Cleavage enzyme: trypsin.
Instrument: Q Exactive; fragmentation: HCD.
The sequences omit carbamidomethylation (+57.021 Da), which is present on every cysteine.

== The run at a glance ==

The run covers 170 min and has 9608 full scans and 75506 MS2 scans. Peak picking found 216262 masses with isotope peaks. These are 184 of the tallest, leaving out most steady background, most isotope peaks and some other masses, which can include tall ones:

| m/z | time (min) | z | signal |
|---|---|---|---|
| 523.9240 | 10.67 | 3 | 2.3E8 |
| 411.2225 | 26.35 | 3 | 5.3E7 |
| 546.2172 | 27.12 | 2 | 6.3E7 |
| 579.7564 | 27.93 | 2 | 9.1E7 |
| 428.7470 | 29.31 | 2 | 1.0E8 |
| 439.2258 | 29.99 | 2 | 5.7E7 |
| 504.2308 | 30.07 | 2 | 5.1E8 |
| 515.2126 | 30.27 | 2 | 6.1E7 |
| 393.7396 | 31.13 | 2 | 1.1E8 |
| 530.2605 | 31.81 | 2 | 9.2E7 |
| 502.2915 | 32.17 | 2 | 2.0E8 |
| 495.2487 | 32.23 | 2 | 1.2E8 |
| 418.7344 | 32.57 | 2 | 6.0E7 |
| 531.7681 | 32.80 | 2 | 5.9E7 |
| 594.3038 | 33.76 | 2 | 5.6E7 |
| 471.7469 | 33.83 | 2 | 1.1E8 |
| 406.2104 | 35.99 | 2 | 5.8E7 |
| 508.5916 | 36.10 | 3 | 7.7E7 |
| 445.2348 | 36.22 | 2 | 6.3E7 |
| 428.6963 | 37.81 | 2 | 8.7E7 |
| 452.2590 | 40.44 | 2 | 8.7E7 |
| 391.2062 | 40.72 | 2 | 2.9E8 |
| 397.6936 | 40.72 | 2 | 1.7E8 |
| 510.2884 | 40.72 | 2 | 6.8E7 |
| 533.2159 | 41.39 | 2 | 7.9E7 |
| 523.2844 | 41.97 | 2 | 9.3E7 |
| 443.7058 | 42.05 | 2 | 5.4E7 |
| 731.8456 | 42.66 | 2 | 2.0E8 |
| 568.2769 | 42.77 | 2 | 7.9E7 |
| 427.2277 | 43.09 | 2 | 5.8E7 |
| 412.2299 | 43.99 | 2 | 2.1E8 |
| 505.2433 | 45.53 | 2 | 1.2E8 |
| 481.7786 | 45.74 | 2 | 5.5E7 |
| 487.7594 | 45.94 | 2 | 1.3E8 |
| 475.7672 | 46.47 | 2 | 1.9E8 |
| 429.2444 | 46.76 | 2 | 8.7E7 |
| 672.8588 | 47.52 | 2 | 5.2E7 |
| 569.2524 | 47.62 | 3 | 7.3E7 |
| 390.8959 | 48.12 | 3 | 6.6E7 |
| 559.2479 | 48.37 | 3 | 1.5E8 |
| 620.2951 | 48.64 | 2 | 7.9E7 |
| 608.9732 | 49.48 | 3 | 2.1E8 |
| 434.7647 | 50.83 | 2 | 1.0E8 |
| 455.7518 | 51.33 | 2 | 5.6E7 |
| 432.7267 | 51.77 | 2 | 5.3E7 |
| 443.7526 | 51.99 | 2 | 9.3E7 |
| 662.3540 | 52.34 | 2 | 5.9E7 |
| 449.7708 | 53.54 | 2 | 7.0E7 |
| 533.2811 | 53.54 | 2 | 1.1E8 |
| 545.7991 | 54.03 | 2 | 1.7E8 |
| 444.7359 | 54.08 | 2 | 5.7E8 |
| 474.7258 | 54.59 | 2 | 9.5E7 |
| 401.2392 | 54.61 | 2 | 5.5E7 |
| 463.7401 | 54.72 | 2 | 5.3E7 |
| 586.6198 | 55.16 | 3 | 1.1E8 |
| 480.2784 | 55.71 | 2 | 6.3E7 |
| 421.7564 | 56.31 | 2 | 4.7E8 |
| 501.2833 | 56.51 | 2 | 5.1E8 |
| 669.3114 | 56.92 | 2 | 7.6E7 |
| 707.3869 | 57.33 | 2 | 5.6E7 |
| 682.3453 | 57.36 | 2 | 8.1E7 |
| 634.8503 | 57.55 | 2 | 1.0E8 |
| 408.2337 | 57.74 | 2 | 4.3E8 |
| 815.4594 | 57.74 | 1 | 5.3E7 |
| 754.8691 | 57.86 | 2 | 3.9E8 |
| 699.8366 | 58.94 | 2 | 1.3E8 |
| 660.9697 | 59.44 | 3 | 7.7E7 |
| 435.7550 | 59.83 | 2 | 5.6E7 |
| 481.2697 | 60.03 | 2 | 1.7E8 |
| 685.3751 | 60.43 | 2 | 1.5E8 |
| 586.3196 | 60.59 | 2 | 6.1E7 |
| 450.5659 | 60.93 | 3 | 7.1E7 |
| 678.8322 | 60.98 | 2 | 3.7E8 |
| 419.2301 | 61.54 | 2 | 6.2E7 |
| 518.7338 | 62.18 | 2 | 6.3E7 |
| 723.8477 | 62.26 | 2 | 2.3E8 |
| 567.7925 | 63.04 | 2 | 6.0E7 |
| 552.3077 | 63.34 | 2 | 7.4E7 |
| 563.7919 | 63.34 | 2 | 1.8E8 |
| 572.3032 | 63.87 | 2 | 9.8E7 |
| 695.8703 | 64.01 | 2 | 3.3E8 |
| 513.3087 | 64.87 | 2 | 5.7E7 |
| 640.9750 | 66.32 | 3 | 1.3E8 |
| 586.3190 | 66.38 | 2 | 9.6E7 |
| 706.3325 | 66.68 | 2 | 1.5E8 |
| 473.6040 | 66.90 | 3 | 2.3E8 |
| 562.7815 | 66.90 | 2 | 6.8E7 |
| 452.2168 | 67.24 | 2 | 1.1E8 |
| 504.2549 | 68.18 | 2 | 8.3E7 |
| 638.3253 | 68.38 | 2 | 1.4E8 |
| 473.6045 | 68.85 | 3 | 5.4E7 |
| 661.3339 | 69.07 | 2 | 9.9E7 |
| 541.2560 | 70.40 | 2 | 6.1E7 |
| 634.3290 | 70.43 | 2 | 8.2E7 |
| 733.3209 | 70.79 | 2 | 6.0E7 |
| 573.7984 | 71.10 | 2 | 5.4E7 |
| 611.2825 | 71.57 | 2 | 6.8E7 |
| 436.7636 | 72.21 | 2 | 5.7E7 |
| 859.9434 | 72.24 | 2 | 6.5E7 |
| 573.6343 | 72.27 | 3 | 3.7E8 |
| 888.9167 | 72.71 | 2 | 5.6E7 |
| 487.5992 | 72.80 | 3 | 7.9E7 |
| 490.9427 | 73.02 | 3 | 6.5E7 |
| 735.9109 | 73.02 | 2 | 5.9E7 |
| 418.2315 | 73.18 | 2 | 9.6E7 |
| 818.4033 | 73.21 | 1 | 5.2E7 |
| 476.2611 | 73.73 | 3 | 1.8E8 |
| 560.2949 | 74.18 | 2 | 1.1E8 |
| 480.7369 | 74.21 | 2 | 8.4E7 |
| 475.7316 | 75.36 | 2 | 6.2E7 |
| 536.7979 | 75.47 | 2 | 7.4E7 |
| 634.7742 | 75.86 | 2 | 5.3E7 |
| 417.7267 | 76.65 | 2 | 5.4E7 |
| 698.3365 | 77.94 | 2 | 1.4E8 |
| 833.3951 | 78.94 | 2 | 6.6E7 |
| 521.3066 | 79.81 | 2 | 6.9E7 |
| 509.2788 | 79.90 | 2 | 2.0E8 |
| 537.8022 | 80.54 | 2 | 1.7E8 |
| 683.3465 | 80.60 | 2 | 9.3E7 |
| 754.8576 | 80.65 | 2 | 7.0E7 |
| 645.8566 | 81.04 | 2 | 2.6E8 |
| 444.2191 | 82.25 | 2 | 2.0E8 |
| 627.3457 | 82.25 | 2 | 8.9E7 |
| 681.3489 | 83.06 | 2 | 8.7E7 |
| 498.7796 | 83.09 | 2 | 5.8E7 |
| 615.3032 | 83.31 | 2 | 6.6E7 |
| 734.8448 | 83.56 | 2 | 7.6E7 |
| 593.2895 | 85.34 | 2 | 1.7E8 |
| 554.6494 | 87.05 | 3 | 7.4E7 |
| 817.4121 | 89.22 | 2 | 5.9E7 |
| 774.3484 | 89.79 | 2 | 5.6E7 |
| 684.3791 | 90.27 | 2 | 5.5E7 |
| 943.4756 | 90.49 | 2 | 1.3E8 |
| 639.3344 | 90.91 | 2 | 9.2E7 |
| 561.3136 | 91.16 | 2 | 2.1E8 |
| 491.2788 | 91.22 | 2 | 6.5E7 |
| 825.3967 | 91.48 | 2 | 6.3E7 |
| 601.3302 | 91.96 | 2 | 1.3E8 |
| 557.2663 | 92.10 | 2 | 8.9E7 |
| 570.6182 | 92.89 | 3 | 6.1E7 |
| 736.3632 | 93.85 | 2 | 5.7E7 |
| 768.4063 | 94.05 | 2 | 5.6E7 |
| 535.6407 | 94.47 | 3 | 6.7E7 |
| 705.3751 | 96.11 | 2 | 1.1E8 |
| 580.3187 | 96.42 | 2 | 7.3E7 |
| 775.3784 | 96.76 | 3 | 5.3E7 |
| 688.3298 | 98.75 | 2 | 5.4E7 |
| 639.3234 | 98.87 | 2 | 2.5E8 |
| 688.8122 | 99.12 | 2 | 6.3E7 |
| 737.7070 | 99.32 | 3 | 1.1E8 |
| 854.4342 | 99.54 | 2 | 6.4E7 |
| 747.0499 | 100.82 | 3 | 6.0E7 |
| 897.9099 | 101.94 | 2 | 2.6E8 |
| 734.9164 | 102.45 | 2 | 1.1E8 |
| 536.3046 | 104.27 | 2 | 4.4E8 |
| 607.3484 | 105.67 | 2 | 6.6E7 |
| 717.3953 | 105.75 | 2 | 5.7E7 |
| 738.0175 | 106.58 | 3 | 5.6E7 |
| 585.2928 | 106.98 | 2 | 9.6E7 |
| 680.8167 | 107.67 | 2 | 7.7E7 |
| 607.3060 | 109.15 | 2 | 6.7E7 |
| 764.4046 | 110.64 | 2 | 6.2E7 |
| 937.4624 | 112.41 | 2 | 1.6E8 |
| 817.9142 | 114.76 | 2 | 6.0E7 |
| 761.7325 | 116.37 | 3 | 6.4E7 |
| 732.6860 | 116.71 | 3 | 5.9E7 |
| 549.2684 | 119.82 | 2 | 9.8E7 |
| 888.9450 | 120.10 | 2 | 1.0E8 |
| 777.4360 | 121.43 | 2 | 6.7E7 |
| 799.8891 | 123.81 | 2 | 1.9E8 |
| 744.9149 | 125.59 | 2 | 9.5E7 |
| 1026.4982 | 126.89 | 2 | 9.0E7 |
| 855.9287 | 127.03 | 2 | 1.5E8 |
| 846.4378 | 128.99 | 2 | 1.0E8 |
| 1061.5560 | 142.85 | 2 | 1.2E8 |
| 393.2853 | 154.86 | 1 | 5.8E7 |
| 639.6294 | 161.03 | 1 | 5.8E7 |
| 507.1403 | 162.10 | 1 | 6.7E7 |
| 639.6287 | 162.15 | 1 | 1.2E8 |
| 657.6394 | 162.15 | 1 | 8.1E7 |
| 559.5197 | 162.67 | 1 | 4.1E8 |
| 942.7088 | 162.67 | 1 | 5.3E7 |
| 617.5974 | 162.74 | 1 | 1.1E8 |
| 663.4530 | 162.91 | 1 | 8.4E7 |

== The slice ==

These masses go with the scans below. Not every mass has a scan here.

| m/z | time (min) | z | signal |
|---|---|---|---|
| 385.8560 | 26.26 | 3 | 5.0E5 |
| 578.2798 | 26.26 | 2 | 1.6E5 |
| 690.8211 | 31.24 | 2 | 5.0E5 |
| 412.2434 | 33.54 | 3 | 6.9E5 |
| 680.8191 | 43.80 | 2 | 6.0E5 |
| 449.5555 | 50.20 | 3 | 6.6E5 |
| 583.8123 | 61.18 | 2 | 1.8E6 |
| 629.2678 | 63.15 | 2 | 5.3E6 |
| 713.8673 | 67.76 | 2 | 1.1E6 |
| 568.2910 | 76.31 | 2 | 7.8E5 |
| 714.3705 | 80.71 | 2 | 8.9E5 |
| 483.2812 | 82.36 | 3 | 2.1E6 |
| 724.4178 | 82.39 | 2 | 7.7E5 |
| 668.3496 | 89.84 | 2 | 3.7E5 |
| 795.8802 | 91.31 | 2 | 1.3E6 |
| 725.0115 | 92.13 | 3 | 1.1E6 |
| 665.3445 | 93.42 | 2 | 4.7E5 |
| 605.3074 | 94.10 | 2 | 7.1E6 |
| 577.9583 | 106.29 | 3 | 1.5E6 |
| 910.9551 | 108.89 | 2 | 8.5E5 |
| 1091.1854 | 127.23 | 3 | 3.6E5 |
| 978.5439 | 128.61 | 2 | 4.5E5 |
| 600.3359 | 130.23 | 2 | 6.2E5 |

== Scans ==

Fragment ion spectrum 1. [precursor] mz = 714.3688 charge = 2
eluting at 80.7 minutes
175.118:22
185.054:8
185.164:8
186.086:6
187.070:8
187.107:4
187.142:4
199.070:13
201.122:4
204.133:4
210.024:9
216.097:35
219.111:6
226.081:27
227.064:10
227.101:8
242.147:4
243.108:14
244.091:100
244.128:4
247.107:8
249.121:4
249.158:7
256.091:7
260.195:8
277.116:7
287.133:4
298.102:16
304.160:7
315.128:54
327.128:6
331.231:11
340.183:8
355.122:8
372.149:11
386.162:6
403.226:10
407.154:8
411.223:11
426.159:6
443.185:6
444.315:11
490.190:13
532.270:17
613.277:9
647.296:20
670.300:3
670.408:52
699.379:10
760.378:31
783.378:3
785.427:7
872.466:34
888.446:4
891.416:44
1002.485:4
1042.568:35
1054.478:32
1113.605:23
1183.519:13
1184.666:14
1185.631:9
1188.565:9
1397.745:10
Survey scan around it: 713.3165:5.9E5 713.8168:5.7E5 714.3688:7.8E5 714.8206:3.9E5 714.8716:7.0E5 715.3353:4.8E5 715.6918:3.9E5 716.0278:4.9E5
Assignment: NEAAGISDPELALK [99%]
Fragment annotation:
* 260.195 = y_2+
* 331.231 = y_3+
* 444.315 = y_4+
* 670.408 = y_6+
* 785.427 = y_7+
* 872.466 = y_8+
* 1042.568 = y_10+
* 1113.605 = y_11+
* 244.091 = b_2+
* 315.128 = b_3+
* 386.162 = b_4+
* 443.185 = b_5+
* 226.081 = b_2-H2O+
* 227.064 = b_2-NH3+
* 298.102 = b_3-NH3+
* 426.159 = b_5-NH3+
* 216.097 = a_2+
* 287.133 = a_3+
* 201.122 = int. IS
* 227.101 = int. PE
* 242.147 = int. AGI
* 340.183 = int. PEL
* 411.223 = int. PELA

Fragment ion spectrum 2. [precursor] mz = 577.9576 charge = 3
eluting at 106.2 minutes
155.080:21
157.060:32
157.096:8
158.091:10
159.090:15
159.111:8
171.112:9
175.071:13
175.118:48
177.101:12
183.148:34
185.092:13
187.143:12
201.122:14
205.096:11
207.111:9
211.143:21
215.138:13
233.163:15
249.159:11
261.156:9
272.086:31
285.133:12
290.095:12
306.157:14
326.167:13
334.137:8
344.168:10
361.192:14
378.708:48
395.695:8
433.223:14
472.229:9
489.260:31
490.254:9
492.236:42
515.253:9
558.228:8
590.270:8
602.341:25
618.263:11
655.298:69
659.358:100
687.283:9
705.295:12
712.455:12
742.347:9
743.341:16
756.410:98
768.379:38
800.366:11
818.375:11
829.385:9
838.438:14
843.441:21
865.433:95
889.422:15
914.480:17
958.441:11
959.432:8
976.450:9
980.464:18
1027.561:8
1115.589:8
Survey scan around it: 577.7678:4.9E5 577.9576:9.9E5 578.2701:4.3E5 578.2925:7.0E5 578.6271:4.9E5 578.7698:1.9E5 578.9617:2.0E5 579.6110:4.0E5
Assignment: FGEFHSLASPGLQWR [99%]
Fragment annotation:
* 175.118 = y_1+
* 361.192 = y_2+
* 602.341 = y_4+
* 659.358 = y_5+
* 756.410 = y_6+
* 378.708 = y_6++
* 843.441 = y_7+
* 914.480 = y_8+
* 1027.561 = y_9+
* 205.096 = b_2+
* 334.137 = b_3+
* 618.263 = b_5+
* 705.295 = b_6+
* 818.375 = b_7+
* 889.422 = b_8+
* 976.450 = b_9+
* 158.091 = y_1-NH3+
* 344.168 = y_2-NH3+
* 472.229 = y_3-NH3+
* 687.283 = b_6-H2O+
* 800.366 = b_7-H2O+
* 958.441 = b_9-H2O+
* 177.101 = a_2+
* 590.270 = a_5+
* 155.080 = int. PG
* 157.096 = int. SP-CO
* 171.112 = int. GL
* 185.092 = int. SP
* 201.122 = int. SL
* 285.133 = int. FH
* 159.090 = W immonium

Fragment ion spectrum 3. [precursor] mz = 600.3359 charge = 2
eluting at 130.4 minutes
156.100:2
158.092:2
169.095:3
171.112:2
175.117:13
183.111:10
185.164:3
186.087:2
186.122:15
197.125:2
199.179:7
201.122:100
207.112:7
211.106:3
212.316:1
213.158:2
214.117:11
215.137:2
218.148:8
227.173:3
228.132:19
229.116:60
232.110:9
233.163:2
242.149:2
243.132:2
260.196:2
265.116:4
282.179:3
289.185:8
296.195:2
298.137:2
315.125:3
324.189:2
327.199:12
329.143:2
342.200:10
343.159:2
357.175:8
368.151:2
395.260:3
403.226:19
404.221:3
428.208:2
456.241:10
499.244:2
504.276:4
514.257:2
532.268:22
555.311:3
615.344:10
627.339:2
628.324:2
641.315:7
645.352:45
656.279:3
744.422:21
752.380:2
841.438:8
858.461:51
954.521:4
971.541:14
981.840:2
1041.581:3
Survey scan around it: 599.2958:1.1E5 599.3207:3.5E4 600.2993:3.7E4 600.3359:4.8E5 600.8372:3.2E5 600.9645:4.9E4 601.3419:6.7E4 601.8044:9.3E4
Assignment: DLINVIENAAK [99%]
Fragment annotation:
* 218.148 = y_2+
* 289.185 = y_3+
* 403.226 = y_4+
* 532.268 = y_5+
* 645.352 = y_6+
* 744.422 = y_7+
* 858.461 = y_8+
* 971.541 = y_9+
* 229.116 = b_2+
* 342.200 = b_3+
* 456.241 = b_4+
* 555.311 = b_5+
* 514.257 = y_5-H2O+
* 627.339 = y_6-H2O+
* 628.324 = y_6-NH3+
* 841.438 = y_8-NH3+
* 954.521 = y_9-NH3+
* 211.106 = b_2-H2O+
* 324.189 = b_3-H2O+
* 201.122 = a_2+
* 158.092 = int. NA-CO
* 185.164 = int. VI-CO
* 186.087 = int. NA
* 186.122 = int. NV-CO
* 199.179 = int. LI-CO
* 213.158 = int. VI
* 214.117 = int. NV
* 215.137 = int. IE-CO
* 227.173 = int. LI
* 228.132 = int. IN
* 243.132 = int. IE
* 315.125 = int. ENA
* 327.199 = int. INV
* 357.175 = int. IEN
* 428.208 = int. IENA

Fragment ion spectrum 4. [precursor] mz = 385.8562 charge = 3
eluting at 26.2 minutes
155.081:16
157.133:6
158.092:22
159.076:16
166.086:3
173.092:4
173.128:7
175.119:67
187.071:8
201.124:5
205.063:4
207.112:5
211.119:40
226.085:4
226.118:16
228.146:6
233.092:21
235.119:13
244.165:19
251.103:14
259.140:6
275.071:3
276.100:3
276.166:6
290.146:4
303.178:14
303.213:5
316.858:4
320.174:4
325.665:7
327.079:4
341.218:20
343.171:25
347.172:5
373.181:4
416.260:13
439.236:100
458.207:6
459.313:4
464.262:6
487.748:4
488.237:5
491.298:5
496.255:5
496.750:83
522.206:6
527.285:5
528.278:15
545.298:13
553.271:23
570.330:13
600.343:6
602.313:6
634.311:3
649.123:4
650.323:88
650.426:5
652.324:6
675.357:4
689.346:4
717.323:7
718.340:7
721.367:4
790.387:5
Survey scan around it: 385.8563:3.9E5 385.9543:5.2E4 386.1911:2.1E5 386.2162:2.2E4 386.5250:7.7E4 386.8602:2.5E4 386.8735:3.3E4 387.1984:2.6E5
Assignment: YDARPGGYTR [99%]
Fragment annotation:
* 175.119 = y_1+
* 276.166 = y_2+
* 496.255 = y_4+
* 553.271 = y_5+
* 650.323 = y_6+
* 325.665 = y_6++
* 496.750 = y_9++
* 717.323 = b_7+
* 158.092 = y_1-NH3+
* 259.140 = y_2-NH3+
* 487.748 = y_9-H2O++
* 488.237 = y_9-NH3++
* 251.103 = a_2+
* 155.081 = int. PG
* 159.076 = int. DA-CO
* 187.071 = int. DA
* 228.146 = int. AR
* 343.171 = int. DAR

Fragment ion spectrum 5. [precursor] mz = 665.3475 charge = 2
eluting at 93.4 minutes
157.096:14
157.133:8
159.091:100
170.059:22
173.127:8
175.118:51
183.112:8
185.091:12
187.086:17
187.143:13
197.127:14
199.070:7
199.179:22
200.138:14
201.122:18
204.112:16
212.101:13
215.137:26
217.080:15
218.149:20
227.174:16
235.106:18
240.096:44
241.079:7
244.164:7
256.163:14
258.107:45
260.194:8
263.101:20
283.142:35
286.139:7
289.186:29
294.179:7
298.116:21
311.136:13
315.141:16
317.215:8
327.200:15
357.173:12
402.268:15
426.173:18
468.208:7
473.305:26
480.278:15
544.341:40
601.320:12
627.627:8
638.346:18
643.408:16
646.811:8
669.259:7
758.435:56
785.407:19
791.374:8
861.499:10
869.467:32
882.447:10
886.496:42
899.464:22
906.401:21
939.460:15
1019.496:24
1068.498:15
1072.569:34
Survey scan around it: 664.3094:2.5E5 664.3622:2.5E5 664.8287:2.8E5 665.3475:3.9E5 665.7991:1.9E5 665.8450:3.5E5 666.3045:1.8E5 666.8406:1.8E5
Assignment: EQWQDVAALAAK [90%]
Fragment annotation:
* 218.149 = y_2+
* 289.186 = y_3+
* 402.268 = y_4+
* 473.305 = y_5+
* 544.341 = y_6+
* 643.408 = y_7+
* 758.435 = y_8+
* 886.496 = y_9+
* 1072.569 = y_10+
* 258.107 = b_2+
* 200.138 = y_2-H2O+
* 201.122 = y_2-NH3+
* 869.467 = y_9-NH3+
* 240.096 = b_2-H2O+
* 241.079 = b_2-NH3+
* 426.173 = b_3-H2O+
* 669.259 = b_5-H2O+
* 256.163 = int. AAL
* 286.139 = int. DVA
* 315.141 = int. QW
* 327.200 = int. AALA
* 357.173 = int. DVAA
* 159.091 = W immonium

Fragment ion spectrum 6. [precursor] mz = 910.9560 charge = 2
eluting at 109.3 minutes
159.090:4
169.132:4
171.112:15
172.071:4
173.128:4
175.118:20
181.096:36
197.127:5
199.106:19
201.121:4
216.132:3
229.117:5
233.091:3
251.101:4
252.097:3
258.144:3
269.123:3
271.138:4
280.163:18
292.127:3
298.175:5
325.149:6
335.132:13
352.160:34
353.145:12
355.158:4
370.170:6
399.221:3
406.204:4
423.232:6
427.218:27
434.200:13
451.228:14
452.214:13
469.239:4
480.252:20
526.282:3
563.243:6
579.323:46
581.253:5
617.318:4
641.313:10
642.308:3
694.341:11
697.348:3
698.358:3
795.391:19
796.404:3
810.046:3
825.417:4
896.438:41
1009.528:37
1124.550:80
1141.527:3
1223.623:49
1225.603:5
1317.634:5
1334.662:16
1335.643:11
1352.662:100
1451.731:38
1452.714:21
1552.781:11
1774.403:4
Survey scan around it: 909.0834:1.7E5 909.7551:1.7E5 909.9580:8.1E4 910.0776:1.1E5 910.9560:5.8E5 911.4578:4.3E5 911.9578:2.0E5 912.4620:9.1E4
Assignment: GNPTVEVDLTTDTGVFR [98%]
Fragment annotation:
* 175.118 = y_1+
* 579.323 = y_5+
* 694.341 = y_6+
* 795.391 = y_7+
* 896.438 = y_8+
* 1009.528 = y_9+
* 1124.550 = y_10+
* 1223.623 = y_11+
* 1352.662 = y_12+
* 1451.731 = y_13+
* 1552.781 = y_14+
* 825.417 = y_15++
* 172.071 = b_2+
* 269.123 = b_3+
* 370.170 = b_4+
* 469.239 = b_5+
* 697.348 = b_7+
* 1334.662 = y_12-H2O+
* 1335.643 = y_12-NH3+
* 252.097 = b_3-NH3+
* 352.160 = b_4-H2O+
* 353.145 = b_4-NH3+
* 451.228 = b_5-H2O+
* 452.214 = b_5-NH3+
* 581.253 = b_6-NH3+
* 171.112 = int. PT-CO
* 173.128 = int. TV-CO
* 181.096 = int. PT-H2O
* 199.106 = int. PT
* 201.121 = int. TV
* 229.117 = int. VE
* 258.144 = int. TGV
* 280.163 = int. PTV-H2O
* 298.175 = int. PTV
* 427.218 = int. PTVE
* 526.282 = int. PTVEV
* 641.313 = int. PTVEVD

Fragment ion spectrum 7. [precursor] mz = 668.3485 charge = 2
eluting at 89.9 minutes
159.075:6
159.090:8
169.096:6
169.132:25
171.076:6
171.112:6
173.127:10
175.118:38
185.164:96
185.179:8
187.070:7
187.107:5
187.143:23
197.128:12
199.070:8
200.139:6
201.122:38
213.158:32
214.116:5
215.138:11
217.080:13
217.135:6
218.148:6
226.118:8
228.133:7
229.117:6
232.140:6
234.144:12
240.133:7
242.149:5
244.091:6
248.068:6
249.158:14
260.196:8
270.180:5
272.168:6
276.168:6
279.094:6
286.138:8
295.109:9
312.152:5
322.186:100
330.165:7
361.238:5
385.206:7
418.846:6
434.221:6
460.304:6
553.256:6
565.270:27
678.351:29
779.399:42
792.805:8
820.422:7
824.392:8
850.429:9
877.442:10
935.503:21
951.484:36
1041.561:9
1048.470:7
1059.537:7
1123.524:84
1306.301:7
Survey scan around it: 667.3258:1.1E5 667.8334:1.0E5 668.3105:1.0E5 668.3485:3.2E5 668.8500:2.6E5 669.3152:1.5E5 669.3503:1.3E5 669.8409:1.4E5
Assignment: VLGDTATIAGDFR [99%]
Fragment annotation:
* 175.118 = y_1+
* 322.186 = y_2+
* 565.270 = y_5+
* 678.351 = y_6+
* 779.399 = y_7+
* 850.429 = y_8+
* 951.484 = y_9+
* 1123.524 = y_11+
* 213.158 = b_2+
* 270.180 = b_3+
* 385.206 = b_4+
* 185.164 = a_2+
* 171.112 = int. LG
* 187.143 = int. TI-CO
* 197.128 = int. TI-H2O
* 199.070 = int. DT-H2O
* 215.138 = int. TI
* 217.080 = int. DT
* 242.149 = int. IAG
* 244.091 = int. AGD
* 286.138 = int. LGD

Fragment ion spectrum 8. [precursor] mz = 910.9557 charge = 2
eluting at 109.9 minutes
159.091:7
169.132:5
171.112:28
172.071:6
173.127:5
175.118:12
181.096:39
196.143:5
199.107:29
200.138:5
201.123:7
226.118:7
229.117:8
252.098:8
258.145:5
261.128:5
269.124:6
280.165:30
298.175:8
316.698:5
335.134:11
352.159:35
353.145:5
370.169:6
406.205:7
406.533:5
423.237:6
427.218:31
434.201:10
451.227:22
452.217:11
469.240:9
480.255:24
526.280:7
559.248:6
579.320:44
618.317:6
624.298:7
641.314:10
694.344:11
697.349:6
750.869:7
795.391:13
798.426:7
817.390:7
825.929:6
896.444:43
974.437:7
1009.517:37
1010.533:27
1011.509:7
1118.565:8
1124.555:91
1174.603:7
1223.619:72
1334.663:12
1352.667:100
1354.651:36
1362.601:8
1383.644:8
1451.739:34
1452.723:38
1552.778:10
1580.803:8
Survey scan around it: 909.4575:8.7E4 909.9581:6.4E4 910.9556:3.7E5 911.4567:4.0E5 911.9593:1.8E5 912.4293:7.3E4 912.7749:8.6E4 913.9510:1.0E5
The same precursor as scan 6. The peaks in common include that scan's y_7+, y_8+, y_9+, y_10+, y_11+, y_12+, y_13+ and y_14+.
Assignment: GNPTVEVDLTTDTGVFR [99%]
Fragment annotation:
* 175.118 = y_1+
* 579.320 = y_5+
* 694.344 = y_6+
* 795.391 = y_7+
* 896.444 = y_8+
* 1009.517 = y_9+
* 1124.555 = y_10+
* 1223.619 = y_11+
* 1352.667 = y_12+
* 1451.739 = y_13+
* 1552.778 = y_14+
* 172.071 = b_2+
* 269.124 = b_3+
* 370.169 = b_4+
* 469.240 = b_5+
* 697.349 = b_7+
* 1334.663 = y_12-H2O+
* 252.098 = b_3-NH3+
* 352.159 = b_4-H2O+
* 353.145 = b_4-NH3+
* 451.227 = b_5-H2O+
* 452.217 = b_5-NH3+
* 1383.644 = b_14-NH3+
* 171.112 = int. PT-CO
* 173.127 = int. TV-CO
* 181.096 = int. PT-H2O
* 199.107 = int. PT
* 201.123 = int. TV
* 229.117 = int. VE
* 258.145 = int. TGV
* 280.165 = int. PTV-H2O
* 298.175 = int. PTV
* 427.218 = int. PTVE
* 641.314 = int. PTVEVD

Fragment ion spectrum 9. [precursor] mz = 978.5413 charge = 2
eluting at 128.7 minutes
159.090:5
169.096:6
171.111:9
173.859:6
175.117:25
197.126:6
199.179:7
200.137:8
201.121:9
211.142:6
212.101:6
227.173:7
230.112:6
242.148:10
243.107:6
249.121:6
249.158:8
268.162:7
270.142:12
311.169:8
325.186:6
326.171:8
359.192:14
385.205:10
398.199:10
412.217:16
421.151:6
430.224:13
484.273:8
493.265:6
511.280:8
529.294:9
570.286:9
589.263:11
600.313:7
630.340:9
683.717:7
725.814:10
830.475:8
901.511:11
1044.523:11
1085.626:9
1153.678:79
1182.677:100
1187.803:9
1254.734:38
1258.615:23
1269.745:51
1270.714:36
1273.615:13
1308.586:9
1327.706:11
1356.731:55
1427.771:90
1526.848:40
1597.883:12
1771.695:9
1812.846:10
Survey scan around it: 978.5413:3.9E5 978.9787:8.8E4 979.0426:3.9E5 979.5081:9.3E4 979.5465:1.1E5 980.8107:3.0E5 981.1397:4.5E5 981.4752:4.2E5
Assignment: SSIAAVASSPALASLLVNER [90%]
Fragment annotation:
* 175.117 = y_1+
* 830.475 = y_7+
* 901.511 = y_8+
* 1085.626 = y_10+
* 1182.677 = y_11+
* 1356.731 = y_13+
* 1427.771 = y_14+
* 1526.848 = y_15+
* 1597.883 = y_16+
* 359.192 = b_4+
* 430.224 = b_5+
* 529.294 = b_6+
* 270.142 = b_3-H2O+
* 412.217 = b_5-H2O+
* 511.280 = b_6-H2O+
* 169.096 = int. PA
* 171.111 = int. AV
* 199.179 = int. LL-CO
* 201.121 = int. SI
* 227.173 = int. LL
* 242.148 = int. AAV

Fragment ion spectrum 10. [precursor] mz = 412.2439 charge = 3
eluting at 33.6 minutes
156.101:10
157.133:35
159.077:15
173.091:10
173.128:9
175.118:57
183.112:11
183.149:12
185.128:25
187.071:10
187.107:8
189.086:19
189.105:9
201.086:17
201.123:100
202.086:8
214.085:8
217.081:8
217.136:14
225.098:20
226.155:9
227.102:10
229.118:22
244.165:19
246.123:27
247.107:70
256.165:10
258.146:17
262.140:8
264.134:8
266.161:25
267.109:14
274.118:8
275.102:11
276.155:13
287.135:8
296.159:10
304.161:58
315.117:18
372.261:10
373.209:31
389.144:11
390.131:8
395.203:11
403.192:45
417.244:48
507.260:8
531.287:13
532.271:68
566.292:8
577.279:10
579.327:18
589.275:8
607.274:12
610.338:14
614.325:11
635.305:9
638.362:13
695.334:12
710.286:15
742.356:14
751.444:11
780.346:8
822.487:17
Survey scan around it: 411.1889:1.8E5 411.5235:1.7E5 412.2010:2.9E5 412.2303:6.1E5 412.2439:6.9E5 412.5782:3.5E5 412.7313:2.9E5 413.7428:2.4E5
Assignment: VEALAIEHKPK [80%]
Fragment annotation:
* 244.165 = y_2+
* 372.261 = y_3+
* 638.362 = y_5+
* 751.444 = y_6+
* 822.487 = y_7+
* 229.118 = b_2+
* 226.155 = y_2-H2O+
* 201.123 = a_2+

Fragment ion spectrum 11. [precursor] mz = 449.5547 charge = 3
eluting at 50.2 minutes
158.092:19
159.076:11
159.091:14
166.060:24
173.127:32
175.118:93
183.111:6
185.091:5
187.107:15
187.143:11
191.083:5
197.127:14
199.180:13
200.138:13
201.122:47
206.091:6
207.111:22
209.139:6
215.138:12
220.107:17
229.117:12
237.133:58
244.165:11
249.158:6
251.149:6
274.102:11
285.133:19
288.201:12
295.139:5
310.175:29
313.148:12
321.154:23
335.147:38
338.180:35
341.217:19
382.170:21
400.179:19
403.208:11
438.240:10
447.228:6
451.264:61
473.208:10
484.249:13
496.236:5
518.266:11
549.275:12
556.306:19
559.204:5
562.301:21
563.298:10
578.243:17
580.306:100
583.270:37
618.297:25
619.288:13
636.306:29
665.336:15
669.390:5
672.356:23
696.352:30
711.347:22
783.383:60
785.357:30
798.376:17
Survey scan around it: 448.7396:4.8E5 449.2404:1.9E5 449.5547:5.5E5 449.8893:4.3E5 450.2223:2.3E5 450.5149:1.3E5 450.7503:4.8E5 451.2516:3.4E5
Assignment: VHPSQSMELYR [99%]
Fragment annotation:
* 175.118 = y_1+
* 338.180 = y_2+
* 451.264 = y_3+
* 580.306 = y_4+
* 711.347 = y_5+
* 798.376 = y_6+
* 237.133 = b_2+
* 549.275 = b_5+
* 636.306 = b_6+
* 158.092 = y_1-NH3+
* 321.154 = y_2-NH3+
* 403.208 = b_4-H2O+
* 618.297 = b_6-H2O+
* 496.236 = b_9-H2O++
* 209.139 = a_2+
* 185.091 = int. PS
* 295.139 = int. PSQ-H2O
* 313.148 = int. PSQ
* 400.179 = int. PSQS

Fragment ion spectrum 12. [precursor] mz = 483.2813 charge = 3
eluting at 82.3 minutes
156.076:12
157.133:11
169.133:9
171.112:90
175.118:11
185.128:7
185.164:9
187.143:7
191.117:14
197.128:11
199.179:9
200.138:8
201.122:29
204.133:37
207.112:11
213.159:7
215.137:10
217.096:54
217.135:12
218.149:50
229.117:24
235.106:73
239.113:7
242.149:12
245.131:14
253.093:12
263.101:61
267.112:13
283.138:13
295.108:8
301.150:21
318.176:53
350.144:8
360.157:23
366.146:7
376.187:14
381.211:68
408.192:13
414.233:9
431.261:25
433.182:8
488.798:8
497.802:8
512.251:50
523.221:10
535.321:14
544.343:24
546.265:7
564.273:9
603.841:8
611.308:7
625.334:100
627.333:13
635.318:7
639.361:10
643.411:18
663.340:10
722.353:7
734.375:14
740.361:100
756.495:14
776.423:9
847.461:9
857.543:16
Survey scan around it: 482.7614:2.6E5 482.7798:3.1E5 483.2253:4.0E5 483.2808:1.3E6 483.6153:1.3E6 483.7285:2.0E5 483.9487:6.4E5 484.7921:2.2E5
Assignment: GLAPDHTLVLINGK [99%]
Fragment annotation:
* 204.133 = y_2+
* 318.176 = y_3+
* 431.261 = y_4+
* 544.343 = y_5+
* 643.411 = y_6+
* 756.495 = y_7+
* 857.543 = y_8+
* 497.802 = y_9++
* 603.841 = y_11++
* 639.361 = y_12++
* 171.112 = b_2+
* 242.149 = b_3+
* 301.150 = y_3-NH3+
* 414.233 = y_4-NH3+
* 488.798 = y_9-H2O++
* 350.144 = int. PDH
* 564.273 = int. PDHTL
* 663.340 = int. PDHTLV

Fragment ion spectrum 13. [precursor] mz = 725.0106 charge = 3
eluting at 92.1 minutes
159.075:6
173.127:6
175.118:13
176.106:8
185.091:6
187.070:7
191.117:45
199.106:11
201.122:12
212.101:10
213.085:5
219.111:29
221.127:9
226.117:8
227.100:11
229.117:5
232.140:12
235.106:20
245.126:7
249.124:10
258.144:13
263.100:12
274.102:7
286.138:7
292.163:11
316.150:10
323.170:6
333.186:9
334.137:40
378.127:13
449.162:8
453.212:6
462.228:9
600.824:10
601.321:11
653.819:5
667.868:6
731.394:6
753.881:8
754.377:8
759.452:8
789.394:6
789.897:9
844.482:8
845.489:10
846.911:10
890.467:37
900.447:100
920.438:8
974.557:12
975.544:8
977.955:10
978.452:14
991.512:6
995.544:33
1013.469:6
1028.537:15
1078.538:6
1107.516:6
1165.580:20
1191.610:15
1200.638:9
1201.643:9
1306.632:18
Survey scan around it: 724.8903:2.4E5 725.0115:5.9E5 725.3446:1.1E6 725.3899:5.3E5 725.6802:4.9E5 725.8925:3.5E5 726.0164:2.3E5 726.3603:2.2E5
Assignment: FADFDASIDYKPNNIEASR [99%]
Fragment annotation:
* 175.118 = y_1+
* 333.186 = y_3+
* 462.228 = y_4+
* 900.447 = y_8+
* 1028.537 = y_9+
* 1191.610 = y_10+
* 1306.632 = y_11+
* 653.819 = y_11++
* 753.881 = y_13++
* 789.394 = y_14++
* 846.911 = y_15++
* 920.438 = y_16++
* 977.955 = y_17++
* 1013.469 = y_18++
* 219.111 = b_2+
* 334.137 = b_3+
* 245.126 = y_2-NH3+
* 191.117 = a_2+
* 159.075 = int. AS
* 173.127 = int. SI-CO
* 187.070 = int. AD
* 201.122 = int. SI
* 212.101 = int. PN
* 229.117 = int. ID
* 235.106 = int. DF-CO
* 263.100 = int. DF
* 274.102 = int. DAS
* 292.163 = int. YK
* 316.150 = int. SID
* 378.127 = int. DFD
* 449.162 = int. ADFD
* 754.377 = y_13++ isotope
* 789.897 = y_14++ isotope
* 978.452 = y_17++ isotope

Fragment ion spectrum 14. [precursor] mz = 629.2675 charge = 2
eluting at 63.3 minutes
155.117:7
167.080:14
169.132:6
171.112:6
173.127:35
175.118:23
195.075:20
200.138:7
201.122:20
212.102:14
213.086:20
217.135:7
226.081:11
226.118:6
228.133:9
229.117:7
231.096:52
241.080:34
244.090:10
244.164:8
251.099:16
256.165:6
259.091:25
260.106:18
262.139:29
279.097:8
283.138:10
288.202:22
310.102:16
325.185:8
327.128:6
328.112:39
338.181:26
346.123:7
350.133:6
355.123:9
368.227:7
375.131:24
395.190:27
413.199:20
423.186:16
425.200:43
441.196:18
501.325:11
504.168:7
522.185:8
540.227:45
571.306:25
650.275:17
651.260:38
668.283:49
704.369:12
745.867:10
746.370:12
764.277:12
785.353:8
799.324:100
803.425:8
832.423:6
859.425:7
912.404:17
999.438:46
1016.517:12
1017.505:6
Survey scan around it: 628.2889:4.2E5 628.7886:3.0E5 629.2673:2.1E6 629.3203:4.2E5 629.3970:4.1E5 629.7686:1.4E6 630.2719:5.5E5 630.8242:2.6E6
Assignment: EESLMQDYDK [99%]
Fragment annotation:
* 262.139 = y_2+
* 425.200 = y_3+
* 540.227 = y_4+
* 668.283 = y_5+
* 799.324 = y_6+
* 912.404 = y_7+
* 999.438 = y_8+
* 259.091 = b_2+
* 346.123 = b_3+
* 650.275 = y_5-H2O+
* 651.260 = y_5-NH3+
* 241.080 = b_2-H2O+
* 328.112 = b_3-H2O+
* 441.196 = b_4-H2O+
* 231.096 = a_2+
* 173.127 = int. SL-CO
* 201.122 = int. SL
* 244.090 = int. QD
* 251.099 = int. DY-CO
* 260.106 = int. MQ
* 279.097 = int. DY
* 375.131 = int. MQD

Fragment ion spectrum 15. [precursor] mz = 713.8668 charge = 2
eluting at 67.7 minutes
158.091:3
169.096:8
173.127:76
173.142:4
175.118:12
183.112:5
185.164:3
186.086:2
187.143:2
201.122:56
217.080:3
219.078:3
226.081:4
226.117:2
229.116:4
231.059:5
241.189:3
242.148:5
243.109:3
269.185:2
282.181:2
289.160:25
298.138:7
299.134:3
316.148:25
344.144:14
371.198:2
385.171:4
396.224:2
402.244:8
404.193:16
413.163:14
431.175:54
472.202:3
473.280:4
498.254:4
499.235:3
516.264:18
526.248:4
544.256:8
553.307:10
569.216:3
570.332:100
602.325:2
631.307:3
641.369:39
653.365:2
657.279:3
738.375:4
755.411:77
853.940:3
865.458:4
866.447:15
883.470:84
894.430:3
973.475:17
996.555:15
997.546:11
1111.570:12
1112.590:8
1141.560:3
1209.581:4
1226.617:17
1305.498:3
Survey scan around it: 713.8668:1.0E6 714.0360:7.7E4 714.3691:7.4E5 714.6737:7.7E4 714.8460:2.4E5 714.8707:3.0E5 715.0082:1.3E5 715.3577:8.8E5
Assignment: SLDDIQNAPAINR [99%]
Fragment annotation:
* 175.118 = y_1+
* 289.160 = y_2+
* 402.244 = y_3+
* 473.280 = y_4+
* 570.332 = y_5+
* 641.369 = y_6+
* 755.411 = y_7+
* 883.470 = y_8+
* 996.555 = y_9+
* 1111.570 = y_10+
* 201.122 = b_2+
* 316.148 = b_3+
* 431.175 = b_4+
* 544.256 = b_5+
* 158.091 = y_1-NH3+
* 553.307 = y_5-NH3+
* 866.447 = y_8-NH3+
* 1209.581 = y_11-NH3+
* 183.112 = b_2-H2O+
* 298.138 = b_3-H2O+
* 413.163 = b_4-H2O+
* 526.248 = b_5-H2O+
* 173.127 = a_2+
* 516.264 = a_5+
* 169.096 = int. AP
* 186.086 = int. NA
* 229.116 = int. LD
* 231.059 = int. DD
* 242.148 = int. IQ
* 243.109 = int. QN
* 282.181 = int. PAI
* 344.144 = int. LDD
* 396.224 = int. PAIN
* 472.202 = int. DDIQ

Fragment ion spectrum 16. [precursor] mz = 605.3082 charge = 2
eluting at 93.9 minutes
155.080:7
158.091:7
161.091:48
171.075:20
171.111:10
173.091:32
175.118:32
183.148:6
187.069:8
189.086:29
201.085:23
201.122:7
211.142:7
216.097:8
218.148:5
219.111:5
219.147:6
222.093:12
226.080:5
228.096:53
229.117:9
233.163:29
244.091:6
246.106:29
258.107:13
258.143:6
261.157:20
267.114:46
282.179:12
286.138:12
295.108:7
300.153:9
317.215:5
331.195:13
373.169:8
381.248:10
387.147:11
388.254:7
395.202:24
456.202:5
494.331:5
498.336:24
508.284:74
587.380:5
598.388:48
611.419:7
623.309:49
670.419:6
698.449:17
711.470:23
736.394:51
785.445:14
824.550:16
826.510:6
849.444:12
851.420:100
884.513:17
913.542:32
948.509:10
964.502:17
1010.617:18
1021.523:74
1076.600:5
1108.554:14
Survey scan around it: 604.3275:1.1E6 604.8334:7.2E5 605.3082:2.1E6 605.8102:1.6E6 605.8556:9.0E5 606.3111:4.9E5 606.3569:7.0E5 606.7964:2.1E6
Assignment: TSGLDLDLGYR [99%]
Fragment annotation:
* 175.118 = y_1+
* 395.202 = y_3+
* 508.284 = y_4+
* 623.309 = y_5+
* 736.394 = y_6+
* 851.420 = y_7+
* 964.502 = y_8+
* 1021.523 = y_9+
* 1108.554 = y_10+
* 189.086 = b_2+
* 246.106 = b_3+
* 158.091 = y_1-NH3+
* 171.075 = b_2-H2O+
* 228.096 = b_3-H2O+
* 456.202 = b_5-H2O+
* 161.091 = a_2+
* 171.111 = int. GL
* 201.122 = int. LD-CO
* 229.117 = int. LD
* 258.143 = int. SGL
* 286.138 = int. GLD
* 373.169 = int. SGLD

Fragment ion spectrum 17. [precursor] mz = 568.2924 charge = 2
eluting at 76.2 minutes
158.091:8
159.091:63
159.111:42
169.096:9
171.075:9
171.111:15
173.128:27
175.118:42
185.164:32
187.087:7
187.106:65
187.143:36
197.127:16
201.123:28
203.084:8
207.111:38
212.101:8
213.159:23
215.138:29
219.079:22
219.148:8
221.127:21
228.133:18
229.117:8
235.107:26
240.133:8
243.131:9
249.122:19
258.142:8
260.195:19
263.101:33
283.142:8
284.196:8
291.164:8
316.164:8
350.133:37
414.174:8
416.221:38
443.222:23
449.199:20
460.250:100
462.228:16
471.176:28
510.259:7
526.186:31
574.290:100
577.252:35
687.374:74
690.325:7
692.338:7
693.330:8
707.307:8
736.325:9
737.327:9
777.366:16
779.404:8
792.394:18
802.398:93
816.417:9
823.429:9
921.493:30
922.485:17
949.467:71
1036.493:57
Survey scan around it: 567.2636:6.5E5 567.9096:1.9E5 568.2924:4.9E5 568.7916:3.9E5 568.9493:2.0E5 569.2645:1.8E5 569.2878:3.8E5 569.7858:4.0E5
Assignment: VSFDINPTSR [99%]
Fragment annotation:
* 175.118 = y_1+
* 460.250 = y_4+
* 574.290 = y_5+
* 687.374 = y_6+
* 802.398 = y_7+
* 949.467 = y_8+
* 1036.493 = y_9+
* 187.106 = b_2+
* 449.199 = b_4+
* 158.091 = y_1-NH3+
* 443.222 = y_4-NH3+
* 169.096 = b_2-H2O+
* 316.164 = b_3-H2O+
* 159.111 = a_2+
* 201.123 = int. DI-CO
* 207.111 = int. SF-CO
* 212.101 = int. NP
* 228.133 = int. IN
* 229.117 = int. DI
* 235.107 = int. SF
* 263.101 = int. FD
* 350.133 = int. SFD

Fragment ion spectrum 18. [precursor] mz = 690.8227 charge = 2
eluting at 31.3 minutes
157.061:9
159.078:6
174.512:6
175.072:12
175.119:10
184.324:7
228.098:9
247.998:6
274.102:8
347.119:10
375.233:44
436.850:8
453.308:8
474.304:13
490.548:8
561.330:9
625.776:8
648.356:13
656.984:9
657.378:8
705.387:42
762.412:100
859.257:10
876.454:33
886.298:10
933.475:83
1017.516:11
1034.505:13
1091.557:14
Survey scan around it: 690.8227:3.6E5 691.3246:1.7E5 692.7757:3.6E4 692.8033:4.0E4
Assignment: SSDGTGNGGSSVSLR [99%]
Fragment annotation:
* 175.119 = y_1+
* 375.233 = y_3+
* 474.304 = y_4+
* 561.330 = y_5+
* 648.356 = y_6+
* 705.387 = y_7+
* 762.412 = y_8+
* 876.454 = y_9+
* 933.475 = y_10+
* 1034.505 = y_11+
* 1091.557 = y_12+
* 175.072 = b_2+
* 347.119 = b_4+
* 157.061 = b_2-H2O+
* 159.078 = int. GT
* 274.102 = int. DGT

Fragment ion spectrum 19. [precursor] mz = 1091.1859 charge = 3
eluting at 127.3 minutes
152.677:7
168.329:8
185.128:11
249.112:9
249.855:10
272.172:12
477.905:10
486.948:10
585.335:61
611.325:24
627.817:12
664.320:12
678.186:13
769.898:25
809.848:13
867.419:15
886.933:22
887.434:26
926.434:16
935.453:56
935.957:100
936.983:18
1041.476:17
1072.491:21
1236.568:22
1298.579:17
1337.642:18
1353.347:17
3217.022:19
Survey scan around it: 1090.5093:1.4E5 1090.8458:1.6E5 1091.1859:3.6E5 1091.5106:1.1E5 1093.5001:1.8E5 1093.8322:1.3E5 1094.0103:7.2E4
Assignment: NLNNDEYFVSGFPPPIQTGSFNGYPNQPR isolated at M+2 [55%]
Fragment annotation:
* 272.172 = y_2+
* 611.325 = y_5+
* 1236.568 = y_11+
* 1337.642 = y_12+
* 886.933 = y_16++
* 935.453 = y_17++
* 887.434 = y_16++ isotope
* 935.957 = y_17++ isotope

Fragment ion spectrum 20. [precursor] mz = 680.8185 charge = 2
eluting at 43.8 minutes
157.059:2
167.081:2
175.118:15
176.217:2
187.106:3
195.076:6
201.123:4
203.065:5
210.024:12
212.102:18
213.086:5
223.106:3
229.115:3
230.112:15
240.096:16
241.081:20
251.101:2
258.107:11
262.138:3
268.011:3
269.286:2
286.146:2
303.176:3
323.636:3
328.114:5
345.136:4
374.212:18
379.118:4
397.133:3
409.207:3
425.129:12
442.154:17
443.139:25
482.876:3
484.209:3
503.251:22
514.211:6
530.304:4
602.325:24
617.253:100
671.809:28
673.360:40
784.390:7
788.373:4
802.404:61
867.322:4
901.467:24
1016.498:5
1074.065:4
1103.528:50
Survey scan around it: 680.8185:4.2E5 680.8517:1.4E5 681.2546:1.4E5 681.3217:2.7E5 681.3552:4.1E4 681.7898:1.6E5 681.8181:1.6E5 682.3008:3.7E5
Assignment: QESDVEAVEAQR [99%]
Fragment annotation:
* 175.118 = y_1+
* 303.176 = y_2+
* 374.212 = y_3+
* 503.251 = y_4+
* 602.325 = y_5+
* 673.360 = y_6+
* 802.404 = y_7+
* 901.467 = y_8+
* 1016.498 = y_9+
* 1103.528 = y_10+
* 258.107 = b_2+
* 345.136 = b_3+
* 286.146 = y_2-NH3+
* 784.390 = y_7-H2O+
* 240.096 = b_2-H2O+
* 241.081 = b_2-NH3+
* 328.114 = b_3-NH3+
* 442.154 = b_4-H2O+
* 443.139 = b_4-NH3+
* 230.112 = a_2+
* 671.809 = prec-H2O++
* 201.123 = int. VE-CO
* 203.065 = int. SD
* 229.115 = int. VE

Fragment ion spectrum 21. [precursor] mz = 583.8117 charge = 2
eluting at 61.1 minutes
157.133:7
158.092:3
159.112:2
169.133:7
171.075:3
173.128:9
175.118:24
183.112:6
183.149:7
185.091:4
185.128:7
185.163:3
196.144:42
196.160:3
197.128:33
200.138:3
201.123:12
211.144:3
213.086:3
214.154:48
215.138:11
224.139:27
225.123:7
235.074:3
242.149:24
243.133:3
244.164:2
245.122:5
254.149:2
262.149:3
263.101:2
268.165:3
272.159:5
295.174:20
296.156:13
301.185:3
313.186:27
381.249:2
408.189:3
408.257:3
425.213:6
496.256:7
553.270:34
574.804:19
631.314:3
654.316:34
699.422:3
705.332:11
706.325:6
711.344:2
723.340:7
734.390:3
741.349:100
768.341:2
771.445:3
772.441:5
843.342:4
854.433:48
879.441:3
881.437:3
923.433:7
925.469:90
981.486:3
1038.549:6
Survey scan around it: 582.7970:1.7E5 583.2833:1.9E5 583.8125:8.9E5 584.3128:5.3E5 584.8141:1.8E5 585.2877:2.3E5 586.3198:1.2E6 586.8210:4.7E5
Assignment: QLALSTGAYSR [99%]
Fragment annotation:
* 175.118 = y_1+
* 262.149 = y_2+
* 425.213 = y_3+
* 553.270 = y_5+
* 654.316 = y_6+
* 741.349 = y_7+
* 854.433 = y_8+
* 925.469 = y_9+
* 1038.549 = y_10+
* 242.149 = b_2+
* 313.186 = b_3+
* 158.092 = y_1-NH3+
* 245.122 = y_2-NH3+
* 408.189 = y_3-NH3+
* 723.340 = y_7-H2O+
* 224.139 = b_2-H2O+
* 225.123 = b_2-NH3+
* 295.174 = b_3-H2O+
* 296.156 = b_3-NH3+
* 408.257 = b_4-H2O+
* 214.154 = a_2+
* 574.804 = prec-H2O++
* 157.133 = int. LA-CO
* 173.128 = int. LS-CO
* 183.112 = int. LS-H2O
* 185.128 = int. LA
* 201.123 = int. LS
* 254.149 = int. ALS-H2O
* 272.159 = int. ALS

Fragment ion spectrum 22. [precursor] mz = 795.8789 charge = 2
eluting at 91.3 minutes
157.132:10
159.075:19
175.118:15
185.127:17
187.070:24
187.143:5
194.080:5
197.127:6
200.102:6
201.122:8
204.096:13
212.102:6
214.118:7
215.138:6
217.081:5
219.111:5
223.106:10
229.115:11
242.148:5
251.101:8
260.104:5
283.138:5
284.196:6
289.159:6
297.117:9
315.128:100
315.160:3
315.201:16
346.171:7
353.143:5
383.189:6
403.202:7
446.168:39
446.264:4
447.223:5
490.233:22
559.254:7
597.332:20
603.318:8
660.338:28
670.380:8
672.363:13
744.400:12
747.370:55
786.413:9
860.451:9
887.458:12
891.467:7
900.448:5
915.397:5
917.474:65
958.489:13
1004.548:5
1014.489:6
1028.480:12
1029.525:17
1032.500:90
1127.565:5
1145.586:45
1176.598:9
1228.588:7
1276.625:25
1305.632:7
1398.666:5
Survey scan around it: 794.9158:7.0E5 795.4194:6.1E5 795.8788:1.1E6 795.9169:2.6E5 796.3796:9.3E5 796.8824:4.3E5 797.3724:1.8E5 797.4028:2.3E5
Assignment: DAQMIDGLSGLSNNR [99%]
Fragment annotation:
* 175.118 = y_1+
* 289.159 = y_2+
* 403.202 = y_3+
* 490.233 = y_4+
* 603.318 = y_5+
* 660.338 = y_6+
* 747.370 = y_7+
* 860.451 = y_8+
* 917.474 = y_9+
* 1032.500 = y_10+
* 1145.586 = y_11+
* 1276.625 = y_12+
* 187.070 = b_2+
* 315.128 = b_3+
* 446.168 = b_4+
* 559.254 = b_5+
* 900.448 = y_9-NH3+
* 1014.489 = y_10-H2O+
* 1127.565 = y_11-H2O+
* 297.117 = b_3-H2O+
* 159.075 = a_2+
* 200.102 = int. AQ
* 201.122 = int. LS
* 229.115 = int. ID
* 260.104 = int. QM

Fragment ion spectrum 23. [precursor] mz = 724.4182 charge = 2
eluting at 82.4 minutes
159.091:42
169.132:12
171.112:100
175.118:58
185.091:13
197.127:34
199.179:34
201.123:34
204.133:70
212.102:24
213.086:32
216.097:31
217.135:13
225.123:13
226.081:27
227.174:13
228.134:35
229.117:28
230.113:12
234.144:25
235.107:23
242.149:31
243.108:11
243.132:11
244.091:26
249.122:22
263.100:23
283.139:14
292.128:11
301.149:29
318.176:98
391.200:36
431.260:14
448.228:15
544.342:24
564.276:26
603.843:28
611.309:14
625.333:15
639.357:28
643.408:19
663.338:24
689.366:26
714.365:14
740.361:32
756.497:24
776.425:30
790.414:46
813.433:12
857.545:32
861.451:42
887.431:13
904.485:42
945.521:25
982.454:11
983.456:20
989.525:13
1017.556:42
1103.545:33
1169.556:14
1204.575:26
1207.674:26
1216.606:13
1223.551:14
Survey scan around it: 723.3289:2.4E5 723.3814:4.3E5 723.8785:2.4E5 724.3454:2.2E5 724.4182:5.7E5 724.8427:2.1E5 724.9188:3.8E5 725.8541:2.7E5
Same neutral mass as scan 12, in a different charge state and at about the same time. Recurring here: scan 12's y_3+, y_4+, y_5+, y_6+, y_7+, y_8+, y_11++ and y_12++.
Assignment: GLAPDHTLVLINGK [99%]
Fragment annotation:
* 204.133 = y_2+
* 318.176 = y_3+
* 431.260 = y_4+
* 544.342 = y_5+
* 643.408 = y_6+
* 756.497 = y_7+
* 857.545 = y_8+
* 603.843 = y_11++
* 639.357 = y_12++
* 171.112 = b_2+
* 242.149 = b_3+
* 904.485 = b_9+
* 301.149 = y_3-NH3+
* 564.276 = int. PDHTL
* 663.338 = int. PDHTLV

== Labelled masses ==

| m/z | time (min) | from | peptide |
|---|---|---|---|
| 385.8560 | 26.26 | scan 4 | YDARPGGYTR |
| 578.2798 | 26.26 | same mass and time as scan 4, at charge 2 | YDARPGGYTR |
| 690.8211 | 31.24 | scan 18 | SSDGTGNGGSSVSLR |
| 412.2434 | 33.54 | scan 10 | VEALAIEHKPK (uncertain) |
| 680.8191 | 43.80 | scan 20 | QESDVEAVEAQR |
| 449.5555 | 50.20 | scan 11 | VHPSQSMELYR |
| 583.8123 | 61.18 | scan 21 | QLALSTGAYSR |
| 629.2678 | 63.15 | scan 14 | EESLMQDYDK |
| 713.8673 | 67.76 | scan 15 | SLDDIQNAPAINR |
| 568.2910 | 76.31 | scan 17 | VSFDINPTSR |
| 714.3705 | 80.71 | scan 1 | NEAAGISDPELALK |
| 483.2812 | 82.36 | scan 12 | GLAPDHTLVLINGK |
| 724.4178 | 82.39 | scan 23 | GLAPDHTLVLINGK |
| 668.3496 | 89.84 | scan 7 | VLGDTATIAGDFR |
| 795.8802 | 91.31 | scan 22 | DAQMIDGLSGLSNNR |
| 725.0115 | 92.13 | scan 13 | FADFDASIDYKPNNIEASR |
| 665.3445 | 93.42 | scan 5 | EQWQDVAALAAK |
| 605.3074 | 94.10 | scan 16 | TSGLDLDLGYR |
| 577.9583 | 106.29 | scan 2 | FGEFHSLASPGLQWR |
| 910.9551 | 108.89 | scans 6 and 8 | GNPTVEVDLTTDTGVFR |
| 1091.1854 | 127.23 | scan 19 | NLNNDEYFVSGFPPPIQTGSFNGYPNQPR isolated at M+2 (uncertain) |
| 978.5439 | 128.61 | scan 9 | SSIAAVASSPALASLLVNER |
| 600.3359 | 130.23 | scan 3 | DLINVIENAAK |